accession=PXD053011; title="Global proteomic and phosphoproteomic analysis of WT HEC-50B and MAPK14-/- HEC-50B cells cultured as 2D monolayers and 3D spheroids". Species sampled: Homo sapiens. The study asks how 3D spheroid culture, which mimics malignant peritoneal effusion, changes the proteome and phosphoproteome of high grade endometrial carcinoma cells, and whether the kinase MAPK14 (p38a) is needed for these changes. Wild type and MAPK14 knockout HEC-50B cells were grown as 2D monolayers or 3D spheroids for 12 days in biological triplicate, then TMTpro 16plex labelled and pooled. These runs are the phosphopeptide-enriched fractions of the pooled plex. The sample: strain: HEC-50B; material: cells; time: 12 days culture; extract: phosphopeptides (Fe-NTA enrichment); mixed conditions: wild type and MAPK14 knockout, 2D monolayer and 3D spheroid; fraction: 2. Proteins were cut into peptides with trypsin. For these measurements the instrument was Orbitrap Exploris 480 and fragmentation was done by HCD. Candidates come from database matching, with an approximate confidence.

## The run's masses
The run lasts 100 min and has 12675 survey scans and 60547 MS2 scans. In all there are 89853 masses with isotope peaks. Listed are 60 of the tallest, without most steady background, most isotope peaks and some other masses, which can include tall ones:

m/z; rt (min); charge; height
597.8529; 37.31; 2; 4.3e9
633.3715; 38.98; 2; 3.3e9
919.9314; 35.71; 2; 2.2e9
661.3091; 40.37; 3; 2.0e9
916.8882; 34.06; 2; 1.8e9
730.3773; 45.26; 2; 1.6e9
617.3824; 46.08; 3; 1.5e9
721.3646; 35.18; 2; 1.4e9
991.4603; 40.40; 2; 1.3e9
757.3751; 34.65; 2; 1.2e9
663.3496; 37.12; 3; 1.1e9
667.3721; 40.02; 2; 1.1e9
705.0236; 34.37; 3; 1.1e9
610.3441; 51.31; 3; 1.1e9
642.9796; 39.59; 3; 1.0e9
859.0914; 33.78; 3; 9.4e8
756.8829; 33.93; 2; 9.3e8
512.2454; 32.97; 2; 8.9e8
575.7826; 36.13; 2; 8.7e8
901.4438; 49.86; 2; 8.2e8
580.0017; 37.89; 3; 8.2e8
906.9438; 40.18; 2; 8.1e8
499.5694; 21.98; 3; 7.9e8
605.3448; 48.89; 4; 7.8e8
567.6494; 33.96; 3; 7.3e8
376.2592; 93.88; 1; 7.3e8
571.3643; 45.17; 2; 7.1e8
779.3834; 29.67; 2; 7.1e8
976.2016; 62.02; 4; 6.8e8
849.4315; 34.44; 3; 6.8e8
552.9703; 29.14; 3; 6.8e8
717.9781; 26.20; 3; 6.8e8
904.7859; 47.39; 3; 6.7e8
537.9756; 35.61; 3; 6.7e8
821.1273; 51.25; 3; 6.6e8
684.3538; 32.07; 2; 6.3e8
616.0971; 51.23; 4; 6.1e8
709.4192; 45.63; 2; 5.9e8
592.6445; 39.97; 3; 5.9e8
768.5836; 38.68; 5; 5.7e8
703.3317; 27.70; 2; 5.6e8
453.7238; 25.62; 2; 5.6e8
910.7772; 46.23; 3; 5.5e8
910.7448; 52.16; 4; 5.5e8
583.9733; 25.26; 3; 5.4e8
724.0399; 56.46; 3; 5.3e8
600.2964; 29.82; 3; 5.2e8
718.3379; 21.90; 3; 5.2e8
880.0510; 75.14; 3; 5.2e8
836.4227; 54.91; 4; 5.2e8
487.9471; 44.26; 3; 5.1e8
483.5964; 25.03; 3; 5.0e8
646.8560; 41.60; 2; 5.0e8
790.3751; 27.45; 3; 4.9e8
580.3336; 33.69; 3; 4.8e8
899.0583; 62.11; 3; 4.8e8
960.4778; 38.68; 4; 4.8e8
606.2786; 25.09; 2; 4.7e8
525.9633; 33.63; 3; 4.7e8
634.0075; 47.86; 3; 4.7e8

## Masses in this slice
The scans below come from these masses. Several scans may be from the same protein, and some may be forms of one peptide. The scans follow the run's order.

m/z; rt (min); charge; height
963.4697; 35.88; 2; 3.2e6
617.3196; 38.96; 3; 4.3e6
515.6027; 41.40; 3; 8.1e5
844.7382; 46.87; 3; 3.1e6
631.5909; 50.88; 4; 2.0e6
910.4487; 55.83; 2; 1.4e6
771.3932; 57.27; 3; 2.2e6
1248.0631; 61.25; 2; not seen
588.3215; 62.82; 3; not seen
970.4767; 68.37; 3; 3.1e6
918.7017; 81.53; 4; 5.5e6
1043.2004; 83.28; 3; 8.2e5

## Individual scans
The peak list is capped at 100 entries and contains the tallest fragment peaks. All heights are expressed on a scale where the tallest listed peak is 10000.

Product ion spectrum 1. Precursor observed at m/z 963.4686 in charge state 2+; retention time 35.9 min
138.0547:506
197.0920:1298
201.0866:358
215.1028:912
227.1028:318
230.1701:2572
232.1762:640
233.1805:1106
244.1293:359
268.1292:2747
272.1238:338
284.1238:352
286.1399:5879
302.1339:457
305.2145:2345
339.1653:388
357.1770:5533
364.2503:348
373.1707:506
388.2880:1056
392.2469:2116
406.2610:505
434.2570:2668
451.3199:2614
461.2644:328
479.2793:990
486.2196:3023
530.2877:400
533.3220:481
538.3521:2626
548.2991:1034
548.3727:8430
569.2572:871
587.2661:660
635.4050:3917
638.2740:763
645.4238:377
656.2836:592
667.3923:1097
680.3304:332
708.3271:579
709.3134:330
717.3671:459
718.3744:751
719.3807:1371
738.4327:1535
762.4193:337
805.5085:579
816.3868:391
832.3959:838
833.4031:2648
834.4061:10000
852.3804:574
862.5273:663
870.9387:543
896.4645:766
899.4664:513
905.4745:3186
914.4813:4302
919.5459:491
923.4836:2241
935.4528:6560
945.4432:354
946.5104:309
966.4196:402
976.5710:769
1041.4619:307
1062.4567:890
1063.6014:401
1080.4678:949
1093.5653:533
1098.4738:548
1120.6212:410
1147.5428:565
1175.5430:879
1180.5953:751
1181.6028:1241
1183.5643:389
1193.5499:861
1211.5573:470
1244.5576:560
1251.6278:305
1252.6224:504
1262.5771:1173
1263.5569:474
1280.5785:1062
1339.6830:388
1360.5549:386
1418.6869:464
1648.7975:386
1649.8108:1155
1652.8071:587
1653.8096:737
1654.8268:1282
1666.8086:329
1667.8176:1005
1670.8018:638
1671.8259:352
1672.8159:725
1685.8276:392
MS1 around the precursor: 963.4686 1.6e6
Peak identities: y_1 +K[+304.2071] (451.32) | y_2 +P (548.37) | y_3 +S (635.41) | y_5 +GI (805.51) | y_6 +G (862.53) | y_7 +G (919.55) | y_8 +G (976.57) | y_9 +S (1063.60) | y_10 +G (1120.62) | b_1 +[+304.2071]-S (392.25) | b_2 +S (479.28) | b_2-18 (461.26) | b_3-98 (548.30) | b_4-98 (708.33) | b_6-98 (852.38) | b_8-98 (966.42) | b_10-98 (1080.47) | b_11-98 (1193.55) | b_12-98 (1280.58) | b_12-18 (1360.55) | a_1 (364.25) | precursor-98(2+) (914.48) | tag ion (305.21)
Match: [+304.2071]-SSS[+79.9663]C[+57.0215]GSGGGGISPK[+304.2071] [95%]
From: E3 ubiquitin-protein ligase CHFR (CHFR, Q96EP1)

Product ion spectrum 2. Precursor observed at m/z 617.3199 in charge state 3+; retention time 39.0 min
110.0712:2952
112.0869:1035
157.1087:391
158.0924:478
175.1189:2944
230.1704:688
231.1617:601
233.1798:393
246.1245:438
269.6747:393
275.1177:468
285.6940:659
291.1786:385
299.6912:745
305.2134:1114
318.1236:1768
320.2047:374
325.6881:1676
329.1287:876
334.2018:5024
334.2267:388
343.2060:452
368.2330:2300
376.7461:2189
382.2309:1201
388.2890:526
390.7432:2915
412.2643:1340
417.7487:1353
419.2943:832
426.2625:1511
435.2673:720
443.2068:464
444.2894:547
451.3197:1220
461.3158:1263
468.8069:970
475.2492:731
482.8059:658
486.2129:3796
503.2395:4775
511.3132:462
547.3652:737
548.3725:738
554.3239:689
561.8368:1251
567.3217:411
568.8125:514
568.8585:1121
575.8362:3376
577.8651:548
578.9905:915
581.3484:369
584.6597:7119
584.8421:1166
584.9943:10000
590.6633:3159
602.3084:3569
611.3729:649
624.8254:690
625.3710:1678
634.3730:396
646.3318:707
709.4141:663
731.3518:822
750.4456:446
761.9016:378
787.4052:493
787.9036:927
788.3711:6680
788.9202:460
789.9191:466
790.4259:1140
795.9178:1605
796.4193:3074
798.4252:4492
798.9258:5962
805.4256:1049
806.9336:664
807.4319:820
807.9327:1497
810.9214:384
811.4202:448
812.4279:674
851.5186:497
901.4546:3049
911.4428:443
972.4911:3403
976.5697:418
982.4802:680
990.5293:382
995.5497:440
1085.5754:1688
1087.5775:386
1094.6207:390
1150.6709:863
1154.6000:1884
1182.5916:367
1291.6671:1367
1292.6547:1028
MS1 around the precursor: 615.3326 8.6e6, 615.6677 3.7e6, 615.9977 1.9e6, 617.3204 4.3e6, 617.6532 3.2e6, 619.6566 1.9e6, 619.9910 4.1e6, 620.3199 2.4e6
Peak identities: y_1 +R (175.12) | y_4 +PAC[+57.0215] (503.24) | y_5 +V (602.31) | y_6 +E (731.35) | y_7 +G (788.37) | y_8 +I (901.45) | y_9 +A (972.49) | y_10 +I (1085.58) | b_1 +[+304.2071]-R (461.32) | b_1(2+) (231.16) | b_2(2+) +H (299.69) | b_5(2+) +S[+79.9663]IA (475.25) | b_8(2+) +IGE (624.83) | y_1-18 (157.11) | y_1-17 (158.09) | y_2-17 (318.12) | y_4-17 (486.21) | y_11-98 (1154.60) | y_12-98 (1291.67) | y_12-98(2+) (646.33) | b_2-17 (581.35) | b_2-17(2+) (291.18) | b_3-98(2+) (334.20) | b_4-98(2+) (390.74) | b_5-98 (851.52) | b_5-98(2+) (426.26) | b_6-98(2+) (482.81) | b_7-98(2+) (511.31) | b_8-98 (1150.67) | b_8-98(2+) (575.84) | b_9-98(2+) (625.37) | b_11-98(2+) (709.41) | precursor-98(3+) (584.66) | int(PAC[+57.0215]) (329.13) | imm(H) (110.07) | imm(R-17) (112.09) | tag ion (305.21) | precursor-98(3+)+i (584.99)
Match: [+304.2071]-RHS[+79.9663]IAIGEVPAC[+57.0215]R [99%]
From: DEP domain-containing protein 1B (DEPDC1B, Q8WUY9)

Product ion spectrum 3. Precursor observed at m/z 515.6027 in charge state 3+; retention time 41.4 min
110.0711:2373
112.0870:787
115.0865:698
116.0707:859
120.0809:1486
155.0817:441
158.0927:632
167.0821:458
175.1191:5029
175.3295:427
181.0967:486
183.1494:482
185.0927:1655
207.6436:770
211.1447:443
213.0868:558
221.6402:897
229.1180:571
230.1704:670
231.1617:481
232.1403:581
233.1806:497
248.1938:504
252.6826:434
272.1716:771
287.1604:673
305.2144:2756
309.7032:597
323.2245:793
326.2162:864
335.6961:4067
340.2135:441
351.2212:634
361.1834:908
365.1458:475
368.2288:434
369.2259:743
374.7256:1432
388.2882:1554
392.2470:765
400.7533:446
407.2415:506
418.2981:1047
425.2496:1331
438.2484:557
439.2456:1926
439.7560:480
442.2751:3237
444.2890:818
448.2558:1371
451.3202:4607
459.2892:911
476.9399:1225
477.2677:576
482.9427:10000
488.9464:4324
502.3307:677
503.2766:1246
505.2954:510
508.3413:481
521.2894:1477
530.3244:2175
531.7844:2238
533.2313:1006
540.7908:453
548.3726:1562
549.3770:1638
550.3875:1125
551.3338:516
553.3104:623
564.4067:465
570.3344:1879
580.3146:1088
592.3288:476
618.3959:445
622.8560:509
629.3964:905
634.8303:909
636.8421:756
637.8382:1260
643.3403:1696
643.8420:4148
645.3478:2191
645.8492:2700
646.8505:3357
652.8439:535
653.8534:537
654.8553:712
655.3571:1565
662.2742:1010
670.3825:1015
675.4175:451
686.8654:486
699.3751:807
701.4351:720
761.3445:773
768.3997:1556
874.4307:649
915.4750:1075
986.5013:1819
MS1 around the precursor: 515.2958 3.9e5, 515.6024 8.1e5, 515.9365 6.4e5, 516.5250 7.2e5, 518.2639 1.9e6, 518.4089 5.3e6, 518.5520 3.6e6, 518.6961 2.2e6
Peak identities: y_1 +R (175.12) | y_4 +GPL (442.28) | y_4(2+) (221.64) | y_5 +Q (570.33) | y_6 +E (699.38) | b_1(2+) +[+304.2071]-R (231.16) | b_3(2+) +AF (340.21) | y_1-17 (158.09) | y_3-17 (368.23) | y_4-17 (425.25) | y_5-17 (553.31) | y_7-98 (768.40) | y_8-98 (915.48) | y_9-98 (986.50) | b_4-98(2+) (374.73) | b_5-98(2+) (439.25) | b_6-98(2+) (503.28) | b_7-98(2+) (531.78) | b_8-98(2+) (580.31) | precursor-98(3+) (482.94) | imm(R-17) (112.09) | imm(F) (120.08) | tag ion (305.21)
Match: [+304.2071]-RAFS[+79.9663]EQGPLR [99%]
From: Folliculin-interacting protein 1 (FNIP1, Q8TF40)

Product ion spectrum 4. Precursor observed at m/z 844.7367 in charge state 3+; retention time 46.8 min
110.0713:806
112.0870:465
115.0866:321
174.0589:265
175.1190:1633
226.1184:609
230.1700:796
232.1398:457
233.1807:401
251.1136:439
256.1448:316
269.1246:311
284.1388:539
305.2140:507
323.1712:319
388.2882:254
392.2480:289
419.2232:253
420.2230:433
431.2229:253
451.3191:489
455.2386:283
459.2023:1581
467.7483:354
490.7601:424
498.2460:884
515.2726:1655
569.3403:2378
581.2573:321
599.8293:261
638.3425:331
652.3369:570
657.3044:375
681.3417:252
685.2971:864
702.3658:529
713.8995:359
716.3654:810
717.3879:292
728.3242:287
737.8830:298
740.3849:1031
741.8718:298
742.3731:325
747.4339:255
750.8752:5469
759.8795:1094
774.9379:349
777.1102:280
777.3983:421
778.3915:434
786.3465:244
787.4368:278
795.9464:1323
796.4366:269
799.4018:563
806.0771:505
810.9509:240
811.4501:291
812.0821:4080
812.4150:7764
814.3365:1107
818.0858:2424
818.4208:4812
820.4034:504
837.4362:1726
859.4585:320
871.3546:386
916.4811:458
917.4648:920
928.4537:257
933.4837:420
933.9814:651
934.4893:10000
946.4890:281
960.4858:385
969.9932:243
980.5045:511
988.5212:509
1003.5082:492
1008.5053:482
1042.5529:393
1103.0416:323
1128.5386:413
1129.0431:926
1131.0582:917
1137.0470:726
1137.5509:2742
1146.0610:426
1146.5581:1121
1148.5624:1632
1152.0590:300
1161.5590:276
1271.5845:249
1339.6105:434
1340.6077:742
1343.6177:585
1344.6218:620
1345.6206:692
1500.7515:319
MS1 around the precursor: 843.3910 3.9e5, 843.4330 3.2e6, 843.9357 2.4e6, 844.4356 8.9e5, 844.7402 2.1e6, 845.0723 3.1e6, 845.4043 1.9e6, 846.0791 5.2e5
Peak identities: y_1 +R (175.12) | y_2 +G (232.14) | y_4 +PW (515.27) | y_6 +PQ (740.38) | y_7 +P (837.44) | y_7(2+) (419.22) | y_8 +P (934.49) | y_8(2+) (467.75) | b_1 +[+42.0106]-M (174.06) | b_3 +ER (459.20) | b_5 +PE (685.30) | b_6 +E (814.34) | b_7 +G (871.35) | b_8(2+) +K[+304.2071] (652.34) | b_9(2+) +Q (716.37) | y_4-17 (498.25) | y_7-17 (820.40) | y_8-17 (917.46) | y_9-98 (1003.51) | y_12-98(2+) (810.95) | y_15-98(2+) (988.52) | b_10-98 (1500.75) | b_10-98(2+) (750.88) | b_11-98(2+) (799.40) | b_14-98(2+) (960.49) | a_5 (657.30) | a_6 (786.35) | precursor-98(3+) (812.08) | int(PQ) (226.12) | int(PW-28) (256.14) | int(PW) (284.14) | int(PPQ) (323.17) | int(PPPQ) (420.22) | int(EGK[+304.2071]Q) (747.43) | imm(R-17) (112.09) | tag ion (305.21) | y_12-98(2+)+i (811.45) | precursor-98(3+)+i (812.42)
Match: [+42.0106]-MERPEEGK[+304.2071]QS[+79.9663]PPPQPWGR [99%]
From: E3 ubiquitin-protein ligase CHFR (CHFR, Q96EP1)

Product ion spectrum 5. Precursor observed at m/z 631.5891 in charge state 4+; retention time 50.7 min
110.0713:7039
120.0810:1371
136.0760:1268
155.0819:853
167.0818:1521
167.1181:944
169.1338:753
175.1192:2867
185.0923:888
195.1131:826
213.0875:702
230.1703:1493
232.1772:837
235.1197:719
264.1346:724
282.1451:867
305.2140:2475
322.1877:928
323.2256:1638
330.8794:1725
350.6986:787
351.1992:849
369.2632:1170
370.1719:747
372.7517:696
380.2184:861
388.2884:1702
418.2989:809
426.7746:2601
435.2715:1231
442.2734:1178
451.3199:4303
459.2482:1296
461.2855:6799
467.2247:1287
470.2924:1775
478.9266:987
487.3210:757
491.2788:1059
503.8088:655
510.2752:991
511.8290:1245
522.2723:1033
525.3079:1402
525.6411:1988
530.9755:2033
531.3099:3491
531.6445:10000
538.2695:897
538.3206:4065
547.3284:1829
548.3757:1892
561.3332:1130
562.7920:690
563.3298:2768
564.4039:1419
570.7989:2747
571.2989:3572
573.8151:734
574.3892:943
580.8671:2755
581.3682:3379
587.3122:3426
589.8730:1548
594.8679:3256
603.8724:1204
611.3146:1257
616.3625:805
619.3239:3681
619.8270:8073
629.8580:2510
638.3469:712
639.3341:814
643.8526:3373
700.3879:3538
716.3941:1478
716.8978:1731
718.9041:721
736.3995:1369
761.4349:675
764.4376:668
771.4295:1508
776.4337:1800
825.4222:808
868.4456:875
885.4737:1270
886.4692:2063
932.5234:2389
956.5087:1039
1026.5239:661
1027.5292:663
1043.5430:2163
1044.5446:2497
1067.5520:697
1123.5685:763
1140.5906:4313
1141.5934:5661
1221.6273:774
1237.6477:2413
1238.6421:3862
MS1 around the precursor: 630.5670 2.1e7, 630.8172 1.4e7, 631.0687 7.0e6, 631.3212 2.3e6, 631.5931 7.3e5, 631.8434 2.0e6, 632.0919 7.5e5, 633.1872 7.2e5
Peak identities: y_1 +R (175.12) | y_2 +F (322.19) | y_3 +L (435.27) | y_4 +Q (563.33) | y_5 +H (700.39) | y_5(2+) (350.70) | y_6 +A (771.43) | y_7 +N (885.47) | y_8 +A (956.51) | y_9 +S (1043.54) | y_9(2+) (522.27) | y_10 +P (1140.59) | y_10(2+) (570.80) | y_11 +P (1237.65) | y_11(2+) (619.32) | b_1(2+) +[+304.2071]-K[+304.2071] (369.26) | b_2(2+) +D (426.77) | b_3(2+) +S[+79.9663] (510.28) | b_5(2+) +PG (587.31) | b_6(2+) +I (643.85) | y_7-17 (868.45) | y_9-17 (1026.52) | y_10-17 (1123.57) | b_3-98(2+) (461.29) | b_5-98(2+) (538.32) | b_6-98(2+) (594.87) | int(PPS-18) (264.13) | int(PPS) (282.15) | int(PSAN) (370.17) | int(PPSAN) (467.22) | imm(H) (110.07) | imm(F) (120.08) | tag ion (305.21) | y_10(2+)+i (571.30) | y_9-17+i (1027.53) | y_9+i (1044.54) | y_10+i (1141.59)
Match: [+304.2071]-K[+304.2071]DS[+79.9663]PGIPPSANAHQLFR [99%]
From: Ribosomal protein S6 kinase alpha-3 (RPS6KA3, P51812)

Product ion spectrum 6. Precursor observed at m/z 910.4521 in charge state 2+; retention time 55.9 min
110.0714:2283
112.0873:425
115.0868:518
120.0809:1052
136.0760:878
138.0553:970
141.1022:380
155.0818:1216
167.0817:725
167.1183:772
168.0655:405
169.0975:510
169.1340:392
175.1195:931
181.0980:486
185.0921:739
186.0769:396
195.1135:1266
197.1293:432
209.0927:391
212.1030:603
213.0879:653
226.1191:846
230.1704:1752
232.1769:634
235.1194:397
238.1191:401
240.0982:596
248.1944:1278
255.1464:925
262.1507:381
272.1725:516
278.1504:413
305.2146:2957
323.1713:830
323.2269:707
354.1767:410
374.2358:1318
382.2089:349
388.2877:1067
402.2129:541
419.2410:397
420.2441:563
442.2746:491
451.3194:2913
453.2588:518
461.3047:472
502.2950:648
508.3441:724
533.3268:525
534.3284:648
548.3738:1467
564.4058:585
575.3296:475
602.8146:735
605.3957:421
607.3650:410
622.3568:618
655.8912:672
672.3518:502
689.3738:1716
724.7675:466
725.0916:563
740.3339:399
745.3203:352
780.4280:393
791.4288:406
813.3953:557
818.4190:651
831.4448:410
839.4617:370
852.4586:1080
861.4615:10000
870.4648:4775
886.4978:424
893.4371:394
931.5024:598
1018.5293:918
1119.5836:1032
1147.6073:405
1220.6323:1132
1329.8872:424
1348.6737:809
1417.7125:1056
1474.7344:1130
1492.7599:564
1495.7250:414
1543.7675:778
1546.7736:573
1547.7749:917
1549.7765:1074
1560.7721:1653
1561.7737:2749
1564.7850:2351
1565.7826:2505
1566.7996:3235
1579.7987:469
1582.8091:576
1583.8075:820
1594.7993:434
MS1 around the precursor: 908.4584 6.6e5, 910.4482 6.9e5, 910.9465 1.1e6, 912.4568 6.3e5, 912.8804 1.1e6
Peak identities: y_1 +R (175.12) | y_2 +P (272.17) | y_3 +F (419.24) | y_5 +GV (575.33) | y_6 +N (689.37) | y_7 +E (818.42) | y_8 +L (931.50) | y_9 +S (1018.53) | y_10 +T (1119.58) | y_11 +T (1220.63) | y_2-17 (255.15) | y_3-17 (402.21) | y_6-17 (672.35) | b_2-98 (502.30) | b_5-98 (791.43) | precursor-98(2+) (861.46) | imm(R-17) (112.09) | imm(F) (120.08) | tag ion (305.21)
Match: [+304.2071]-S[+79.9663]QTTSLENGVFPR [99%]
From: Folliculin-interacting protein 1 (FNIP1, Q8TF40)

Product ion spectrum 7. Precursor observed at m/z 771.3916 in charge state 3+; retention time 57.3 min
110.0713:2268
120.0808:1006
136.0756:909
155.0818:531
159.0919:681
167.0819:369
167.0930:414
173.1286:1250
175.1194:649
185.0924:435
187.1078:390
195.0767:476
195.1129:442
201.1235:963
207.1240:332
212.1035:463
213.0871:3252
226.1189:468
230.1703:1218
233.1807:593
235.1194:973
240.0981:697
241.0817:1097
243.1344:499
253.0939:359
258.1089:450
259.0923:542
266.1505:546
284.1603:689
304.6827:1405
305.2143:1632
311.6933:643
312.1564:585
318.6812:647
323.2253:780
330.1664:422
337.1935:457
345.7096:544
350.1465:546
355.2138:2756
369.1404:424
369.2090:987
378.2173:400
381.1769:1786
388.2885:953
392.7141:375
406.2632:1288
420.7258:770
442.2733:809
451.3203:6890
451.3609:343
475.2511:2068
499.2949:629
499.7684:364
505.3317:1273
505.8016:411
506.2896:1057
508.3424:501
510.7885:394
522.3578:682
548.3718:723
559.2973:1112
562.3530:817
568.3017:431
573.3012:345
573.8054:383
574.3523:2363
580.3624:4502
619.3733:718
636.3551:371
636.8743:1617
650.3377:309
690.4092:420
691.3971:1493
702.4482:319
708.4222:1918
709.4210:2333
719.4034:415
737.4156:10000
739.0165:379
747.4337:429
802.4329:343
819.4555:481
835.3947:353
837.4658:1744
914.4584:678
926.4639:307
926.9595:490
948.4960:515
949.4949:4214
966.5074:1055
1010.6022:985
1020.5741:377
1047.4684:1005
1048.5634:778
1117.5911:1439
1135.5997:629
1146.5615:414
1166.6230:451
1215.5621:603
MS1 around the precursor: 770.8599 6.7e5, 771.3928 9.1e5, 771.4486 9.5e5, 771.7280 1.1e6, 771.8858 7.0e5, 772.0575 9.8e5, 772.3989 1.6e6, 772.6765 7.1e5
Peak identities: y_1 +K[+304.2071] (451.32) | y_2 +E (580.36) | y_3 +Q (708.42) | y_4 +E (837.47) | y_5 +E (966.51) | y_7 +SL (1166.62) | b_1 +[+304.2071]-T (406.26) | b_2 +V (505.33) | b_4 +S[+79.9663]Y (835.39) | b_6 +PD (1047.47) | y_2-18 (562.35) | y_3-18 (690.41) | y_3-17 (691.40) | y_3-18(2+) (345.71) | y_4-18 (819.46) | y_5-18 (948.50) | b_3-98 (574.35) | b_4-98 (737.42) | b_6-98 (949.49) | b_7-98 (1048.56) | b_8-98 (1135.60) | b_8-18 (1215.56) | int(SL-28) (173.13) | int(PD-28) (185.09) | int(VS) (187.11) | int(SL) (201.12) | int(PD) (213.09) | int(EQ-18) (240.10) | int(EE-18) (241.08) | int(LE) (243.13) | int(EQ) (258.11) | int(EE) (259.09) | int(PDV) (312.16) | int(SLE) (330.17) | imm(Y) (136.08) | tag ion (305.21)
Match: [+304.2071]-TVS[+79.9663]YPDVSLEEQEK[+304.2071] [99%]
From: Ski-like protein (SKIL, P12757)

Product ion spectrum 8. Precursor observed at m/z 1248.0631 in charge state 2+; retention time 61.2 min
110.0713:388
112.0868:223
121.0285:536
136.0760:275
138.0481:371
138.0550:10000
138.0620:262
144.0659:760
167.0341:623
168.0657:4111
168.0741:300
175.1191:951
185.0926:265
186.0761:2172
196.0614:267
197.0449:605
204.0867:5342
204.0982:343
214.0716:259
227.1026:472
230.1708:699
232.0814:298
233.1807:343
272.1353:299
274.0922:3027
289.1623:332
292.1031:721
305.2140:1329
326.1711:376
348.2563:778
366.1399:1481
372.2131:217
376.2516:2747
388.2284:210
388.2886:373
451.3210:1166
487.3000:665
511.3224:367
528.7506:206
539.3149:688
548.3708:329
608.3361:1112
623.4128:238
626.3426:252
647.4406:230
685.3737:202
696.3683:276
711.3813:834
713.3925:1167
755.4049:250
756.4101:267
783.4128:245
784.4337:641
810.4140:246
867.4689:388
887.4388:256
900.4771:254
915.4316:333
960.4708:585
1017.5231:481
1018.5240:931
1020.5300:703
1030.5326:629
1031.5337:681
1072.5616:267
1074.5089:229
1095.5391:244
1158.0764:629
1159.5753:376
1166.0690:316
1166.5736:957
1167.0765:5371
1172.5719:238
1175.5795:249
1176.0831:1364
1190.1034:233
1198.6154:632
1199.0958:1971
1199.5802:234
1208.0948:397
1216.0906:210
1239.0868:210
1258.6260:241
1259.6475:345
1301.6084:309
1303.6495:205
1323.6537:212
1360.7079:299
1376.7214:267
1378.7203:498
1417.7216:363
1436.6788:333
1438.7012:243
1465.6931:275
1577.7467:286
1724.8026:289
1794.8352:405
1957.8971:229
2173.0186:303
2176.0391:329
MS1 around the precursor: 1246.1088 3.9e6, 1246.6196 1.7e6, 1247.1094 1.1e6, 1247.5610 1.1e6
Peak identities: y_1 +R (175.12) | y_2 +N (289.16) | y_3 +V (388.23) | y_4 +V (487.30) | y_6 +PE (713.39) | y_7 +A (784.43) | b_1 +[+304.2071]-A (376.25) | b_2 +Y (539.31) | y_2-17 (272.14) | y_6-17 (696.37) | y_8-64 (867.47) | y_9-64 (1030.53) | y_10-64 (1159.58) | b_3-98 (608.34) | b_4-98 (755.40) | b_5-98 (915.43) | b_8-98 (1172.57) | b_9-98 (1301.61) | a_1 (348.26) | a_2 (511.32) | imm(R-17) (112.09) | imm(Y) (136.08) | tag ion (305.21) | b_4-98+i (756.41) | y_9-64+i (1031.53)
Match: [+304.2071]-AYS[+79.9663]FC[+57.0215]GTVEYM[+15.9949]APEVVNR isolated at M+2 [75%]; else [+304.2071]-AYSFC[+57.0215]GT[+79.9663]VEYM[+15.9949]APEVVNR isolated at M+2 [20%]
From: Ribosomal protein S6 kinase alpha-3 (RPS6KA3, P51812) (or a close relative)

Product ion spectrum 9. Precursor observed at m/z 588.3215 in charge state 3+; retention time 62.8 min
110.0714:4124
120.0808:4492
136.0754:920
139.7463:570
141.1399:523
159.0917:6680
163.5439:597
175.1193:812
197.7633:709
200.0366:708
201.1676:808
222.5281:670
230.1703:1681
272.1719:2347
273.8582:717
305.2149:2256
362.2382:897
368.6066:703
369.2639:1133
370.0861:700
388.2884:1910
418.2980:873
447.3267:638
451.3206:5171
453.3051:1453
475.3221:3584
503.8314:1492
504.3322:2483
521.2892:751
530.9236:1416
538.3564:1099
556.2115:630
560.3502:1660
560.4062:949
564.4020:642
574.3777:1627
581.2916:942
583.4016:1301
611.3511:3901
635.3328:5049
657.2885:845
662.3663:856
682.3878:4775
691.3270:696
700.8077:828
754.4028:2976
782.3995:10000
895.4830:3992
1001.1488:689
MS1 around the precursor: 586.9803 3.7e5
Peak identities: y_1 +K[+304.2071] (451.32) | y_2 +C[+57.0215] (611.35) | y_3 +A (682.39) | b_2 +[+304.2071]-SE (521.29) | b_4 +GG (635.33) | b_5 +F (782.40) | b_6 +I (895.48) | a_5 (754.40) | imm(F) (120.08) | imm(W) (159.09) | tag ion (305.21)
Match: [+304.2071]-SEGGFIWAC[+57.0215]K[+304.2071] [95%]
From: Isocitrate dehydrogenase [NADP] cytoplasmic (IDH1, O75874)

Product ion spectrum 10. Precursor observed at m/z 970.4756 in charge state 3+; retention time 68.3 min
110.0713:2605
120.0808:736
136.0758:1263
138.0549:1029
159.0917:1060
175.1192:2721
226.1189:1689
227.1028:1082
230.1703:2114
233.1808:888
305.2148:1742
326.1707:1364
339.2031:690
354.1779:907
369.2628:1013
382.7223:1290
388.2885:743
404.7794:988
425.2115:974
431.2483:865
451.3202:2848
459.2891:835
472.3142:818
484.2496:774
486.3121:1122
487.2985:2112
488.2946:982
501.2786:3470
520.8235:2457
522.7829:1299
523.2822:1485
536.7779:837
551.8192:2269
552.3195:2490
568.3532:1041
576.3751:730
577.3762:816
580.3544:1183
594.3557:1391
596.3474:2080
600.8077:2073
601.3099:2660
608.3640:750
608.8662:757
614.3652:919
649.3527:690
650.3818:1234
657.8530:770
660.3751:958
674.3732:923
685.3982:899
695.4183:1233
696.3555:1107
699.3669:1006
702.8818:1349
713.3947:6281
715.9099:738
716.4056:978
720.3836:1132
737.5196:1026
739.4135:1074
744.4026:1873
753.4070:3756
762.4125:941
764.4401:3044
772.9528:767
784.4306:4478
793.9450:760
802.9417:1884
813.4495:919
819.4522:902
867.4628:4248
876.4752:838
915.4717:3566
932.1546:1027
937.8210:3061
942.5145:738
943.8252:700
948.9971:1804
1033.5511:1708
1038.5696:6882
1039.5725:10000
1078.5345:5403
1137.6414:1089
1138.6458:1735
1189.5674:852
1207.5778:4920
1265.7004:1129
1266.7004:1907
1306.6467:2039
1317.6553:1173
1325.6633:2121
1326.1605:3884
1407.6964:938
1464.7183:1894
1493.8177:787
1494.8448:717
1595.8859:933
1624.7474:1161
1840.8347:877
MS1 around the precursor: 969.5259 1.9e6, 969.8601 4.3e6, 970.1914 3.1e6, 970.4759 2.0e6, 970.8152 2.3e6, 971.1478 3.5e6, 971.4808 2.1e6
Peak identities: y_1 +R (175.12) | y_4 +VVN (487.30) | y_6 +PE (713.39) | y_7 +A (784.43) | y_8 +M (915.47) | y_9 +Y (1078.53) | y_10 +E (1207.58) | y_11 +V (1306.65) | y_12 +T (1407.70) | y_13 +G (1464.72) | y_14 +C[+57.0215] (1624.75) | b_1 +[+304.2071]-K[+304.2071] (737.52) | b_1(2+) (369.26) | b_2(2+) +A (404.78) | b_3(2+) +Y (486.31) | y_10-18 (1189.57) | y_16-98 (1840.83) | b_4-98(2+) (520.82) | b_5-98(2+) (594.36) | b_6-98(2+) (674.37) | b_7-98(2+) (702.88) | b_8-98(2+) (753.41) | b_9-98(2+) (802.94) | b_10-98(2+) (867.46) | b_11-98(2+) (949.00) | precursor-98(3+) (937.82) | int(PEV) (326.17) | imm(F) (120.08) | imm(Y) (136.08) | tag ion (305.21)
Match: [+304.2071]-K[+304.2071]AYS[+79.9663]FC[+57.0215]GTVEYMAPEVVNR [99%]
From: Ribosomal protein S6 kinase alpha-3 (RPS6KA3, P51812) (or a close relative)

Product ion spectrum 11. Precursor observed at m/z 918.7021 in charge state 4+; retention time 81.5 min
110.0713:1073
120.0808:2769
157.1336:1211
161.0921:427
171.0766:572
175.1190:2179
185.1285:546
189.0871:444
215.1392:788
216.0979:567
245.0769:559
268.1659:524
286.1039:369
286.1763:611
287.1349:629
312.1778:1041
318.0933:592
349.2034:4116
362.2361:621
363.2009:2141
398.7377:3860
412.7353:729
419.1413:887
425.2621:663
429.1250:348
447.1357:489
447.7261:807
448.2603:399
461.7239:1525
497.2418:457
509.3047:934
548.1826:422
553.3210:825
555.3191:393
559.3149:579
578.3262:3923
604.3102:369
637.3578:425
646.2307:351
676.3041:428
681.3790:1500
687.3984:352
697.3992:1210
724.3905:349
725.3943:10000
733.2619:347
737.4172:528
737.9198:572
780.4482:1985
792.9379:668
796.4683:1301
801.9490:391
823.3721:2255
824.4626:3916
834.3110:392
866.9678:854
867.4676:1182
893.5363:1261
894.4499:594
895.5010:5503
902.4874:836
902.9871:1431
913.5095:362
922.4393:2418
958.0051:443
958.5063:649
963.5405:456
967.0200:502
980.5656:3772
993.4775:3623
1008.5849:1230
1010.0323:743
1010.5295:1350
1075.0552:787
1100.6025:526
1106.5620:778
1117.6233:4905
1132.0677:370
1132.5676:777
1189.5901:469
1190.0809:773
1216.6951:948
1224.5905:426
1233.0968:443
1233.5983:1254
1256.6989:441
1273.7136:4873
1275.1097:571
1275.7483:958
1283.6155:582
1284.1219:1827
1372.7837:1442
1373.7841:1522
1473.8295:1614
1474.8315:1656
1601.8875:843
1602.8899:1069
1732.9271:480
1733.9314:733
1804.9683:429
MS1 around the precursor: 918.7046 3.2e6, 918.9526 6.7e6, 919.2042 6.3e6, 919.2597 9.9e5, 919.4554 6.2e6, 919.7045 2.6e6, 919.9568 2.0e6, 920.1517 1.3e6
Peak identities: y_1 +R (175.12) | y_2 +H (312.18) | y_3 +L (425.26) | y_4 +Q (553.32) | y_5 +Q (681.38) | y_6 +V (780.45) | y_7 +I (893.54) | y_8 +S (980.57) | y_9 +H (1117.62) | y_9(2+) (559.31) | y_10 +V (1216.70) | y_11 +G (1273.71) | y_11(2+) (637.36) | y_12 +V (1372.78) | y_13 +T (1473.83) | y_13(2+) (737.42) | y_14 +Q (1601.89) | y_15 +M (1732.93) | y_15(2+) (866.97) | y_16(2+) +A (902.49) | y_18(2+) +SQ (1010.03) | y_20(2+) +DE (1132.07) | y_21(2+) +D (1189.59) | y_22(2+) +S (1233.10) | y_23(2+) +T (1283.62) | b_1 +[+304.2071]-G (362.24) | b_2 +F (509.30) | b_3 +S[+79.9663] (676.30) | b_4 +F (823.37) | b_5 +V (922.44) | b_6 +A (993.48) | b_7 +I (1106.56) | y_8-17 (963.54) | y_9-17 (1100.60) | y_14-17(2+) (792.94) | y_17-17(2+) (958.01) | y_22-17(2+) (1224.59) | y_23-17(2+) (1275.11) | b_3-98 (578.33) | b_4-98 (725.39) | b_5-98 (824.46) | b_6-98 (895.50) | b_7-98 (1008.58) | a_5 (894.45) | int(AI-28) (157.13) | int(TS-28) (161.09) | int(TS-18) (171.08) | int(AI) (185.13) | int(TS) (189.09) | int(IT) (215.14) | int(SQ) (216.10) | int(DE) (245.08) | int(AIT-18) (268.17) | int(AIT) (286.18) | int(SQA) (287.13) | int(SDD) (318.09) | int(TSDD) (419.14) | int(SDDE) (447.14) | imm(H) (110.07) | imm(F) (120.08) | y_13(2+)+i (737.92) | y_15(2+)+i (867.47) | y_16(2+)+i (902.99) | y_17-17(2+)+i (958.51) | y_18(2+)+i (1010.53) | y_20(2+)+i (1132.57) | y_22(2+)+i (1233.60) | y_12+i (1373.78) | y_13+i (1474.83) | y_14+i (1602.89) | y_15+i (1733.93)
Match: [+304.2071]-GFS[+79.9663]FVAITSDDESQAMQTVGVHSIVQQLHR [99%]
From: Ribosomal protein S6 kinase alpha-3 (RPS6KA3, P51812)

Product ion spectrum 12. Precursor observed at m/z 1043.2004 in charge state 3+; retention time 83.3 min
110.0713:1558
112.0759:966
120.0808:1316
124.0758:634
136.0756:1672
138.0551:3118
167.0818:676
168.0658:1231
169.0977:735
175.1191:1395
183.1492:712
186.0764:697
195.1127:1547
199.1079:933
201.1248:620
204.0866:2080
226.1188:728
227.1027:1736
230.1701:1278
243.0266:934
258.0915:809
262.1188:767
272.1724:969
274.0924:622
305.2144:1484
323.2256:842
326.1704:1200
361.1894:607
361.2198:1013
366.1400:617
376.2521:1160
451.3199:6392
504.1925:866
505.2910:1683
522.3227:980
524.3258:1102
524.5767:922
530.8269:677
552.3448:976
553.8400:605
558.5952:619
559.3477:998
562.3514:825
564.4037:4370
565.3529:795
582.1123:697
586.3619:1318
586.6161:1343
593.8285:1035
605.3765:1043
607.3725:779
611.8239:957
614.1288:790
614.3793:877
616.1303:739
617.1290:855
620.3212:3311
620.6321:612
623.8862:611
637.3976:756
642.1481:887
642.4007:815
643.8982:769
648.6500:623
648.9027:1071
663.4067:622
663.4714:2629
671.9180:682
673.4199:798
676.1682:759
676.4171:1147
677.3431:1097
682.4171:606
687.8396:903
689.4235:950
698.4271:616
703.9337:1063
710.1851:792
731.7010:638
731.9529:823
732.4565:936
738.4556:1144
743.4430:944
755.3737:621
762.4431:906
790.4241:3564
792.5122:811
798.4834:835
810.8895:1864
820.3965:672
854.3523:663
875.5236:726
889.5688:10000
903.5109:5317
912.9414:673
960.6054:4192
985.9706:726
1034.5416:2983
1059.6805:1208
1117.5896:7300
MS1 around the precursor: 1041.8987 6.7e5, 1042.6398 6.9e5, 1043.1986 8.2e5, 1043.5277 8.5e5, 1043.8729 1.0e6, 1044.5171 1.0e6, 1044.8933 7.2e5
Peak identities: y_1 +K[+304.2071] (451.32) | y_2 +L (564.40) | y_3 +V (663.47) | y_4 +E (792.51) | y_5 +P (889.57) | y_6 +A (960.61) | y_7 +V (1059.68) | b_1 +[+304.2071]-A (376.25) | b_2 +E (505.29) | b_3 +N[+0.9840] (620.32) | b_4 +G (677.34) | b_5 +L (790.42) | b_6 +L (903.51) | b_7 +M (1034.54) | b_8-98 (1117.59) | int(AP) (169.10) | int(PE-28) (199.11) | int(PE) (227.10) | int(PC[+57.0215]) (258.09) | int(NF) (262.12) | int(PEV) (326.17) | int(NFV) (361.19) | imm(F) (120.08) | imm(Y) (136.08) | tag ion (305.21)
Match: [+304.2071]-AEN[+0.9840]GLLMT[+79.9663]PC[+57.0215]YTANFVAPEVLK[+304.2071] [90%]
From: Ribosomal protein S6 kinase alpha-3 (RPS6KA3, P51812) (or a close relative)

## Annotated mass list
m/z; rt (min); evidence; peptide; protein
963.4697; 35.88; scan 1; [+304.2071]-SSS[+79.9663]C[+57.0215]GSGGGGISPK[+304.2071]; CHFR
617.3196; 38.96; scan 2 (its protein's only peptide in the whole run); [+304.2071]-RHS[+79.9663]IAIGEVPAC[+57.0215]R; DEPDC1B (rests on one peptide)
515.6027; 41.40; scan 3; [+304.2071]-RAFS[+79.9663]EQGPLR; FNIP1
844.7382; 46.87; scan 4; [+42.0106]-MERPEEGK[+304.2071]QS[+79.9663]PPPQPWGR; CHFR
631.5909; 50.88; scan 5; [+304.2071]-K[+304.2071]DS[+79.9663]PGIPPSANAHQLFR; RPS6KA3
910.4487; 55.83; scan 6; [+304.2071]-S[+79.9663]QTTSLENGVFPR; FNIP1
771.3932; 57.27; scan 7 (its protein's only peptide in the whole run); [+304.2071]-TVS[+79.9663]YPDVSLEEQEK[+304.2071]; SKIL (rests on one peptide)
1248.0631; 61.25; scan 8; [+304.2071]-AYS[+79.9663]FC[+57.0215]GTVEYM[+15.9949]APEVVNR isolated at M+2 (site uncertain); RPS6KA3 (or a close relative)
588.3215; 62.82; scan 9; [+304.2071]-SEGGFIWAC[+57.0215]K[+304.2071]; IDH1
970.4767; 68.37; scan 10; [+304.2071]-K[+304.2071]AYS[+79.9663]FC[+57.0215]GTVEYMAPEVVNR; RPS6KA3 (or a close relative)
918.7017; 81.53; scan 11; [+304.2071]-GFS[+79.9663]FVAITSDDESQAMQTVGVHSIVQQLHR; RPS6KA3
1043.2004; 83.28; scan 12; [+304.2071]-AEN[+0.9840]GLLMT[+79.9663]PC[+57.0215]YTANFVAPEVLK[+304.2071]; RPS6KA3 (or a close relative)

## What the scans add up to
- Scans 1 and 4: 2 peptides of E3 ubiquitin-protein ligase CHFR (CHFR, Q96EP1). These scans cover residues 1-18 and 203-216 of its 664 residues.
- Scans 3 and 6: 2 peptides of Folliculin-interacting protein 1 (FNIP1, Q8TF40). These scans cover residues 217-226 and 292-304 of its 1166 residues.
- Scans 5, 8, 10, 11 and 12: 5 peptides of Ribosomal protein S6 kinase alpha-3 (RPS6KA3, P51812). These scans cover residues 224-242, 367-413 and 570-591 of its 740 residues. 3 of the peptides could also come from a close relative.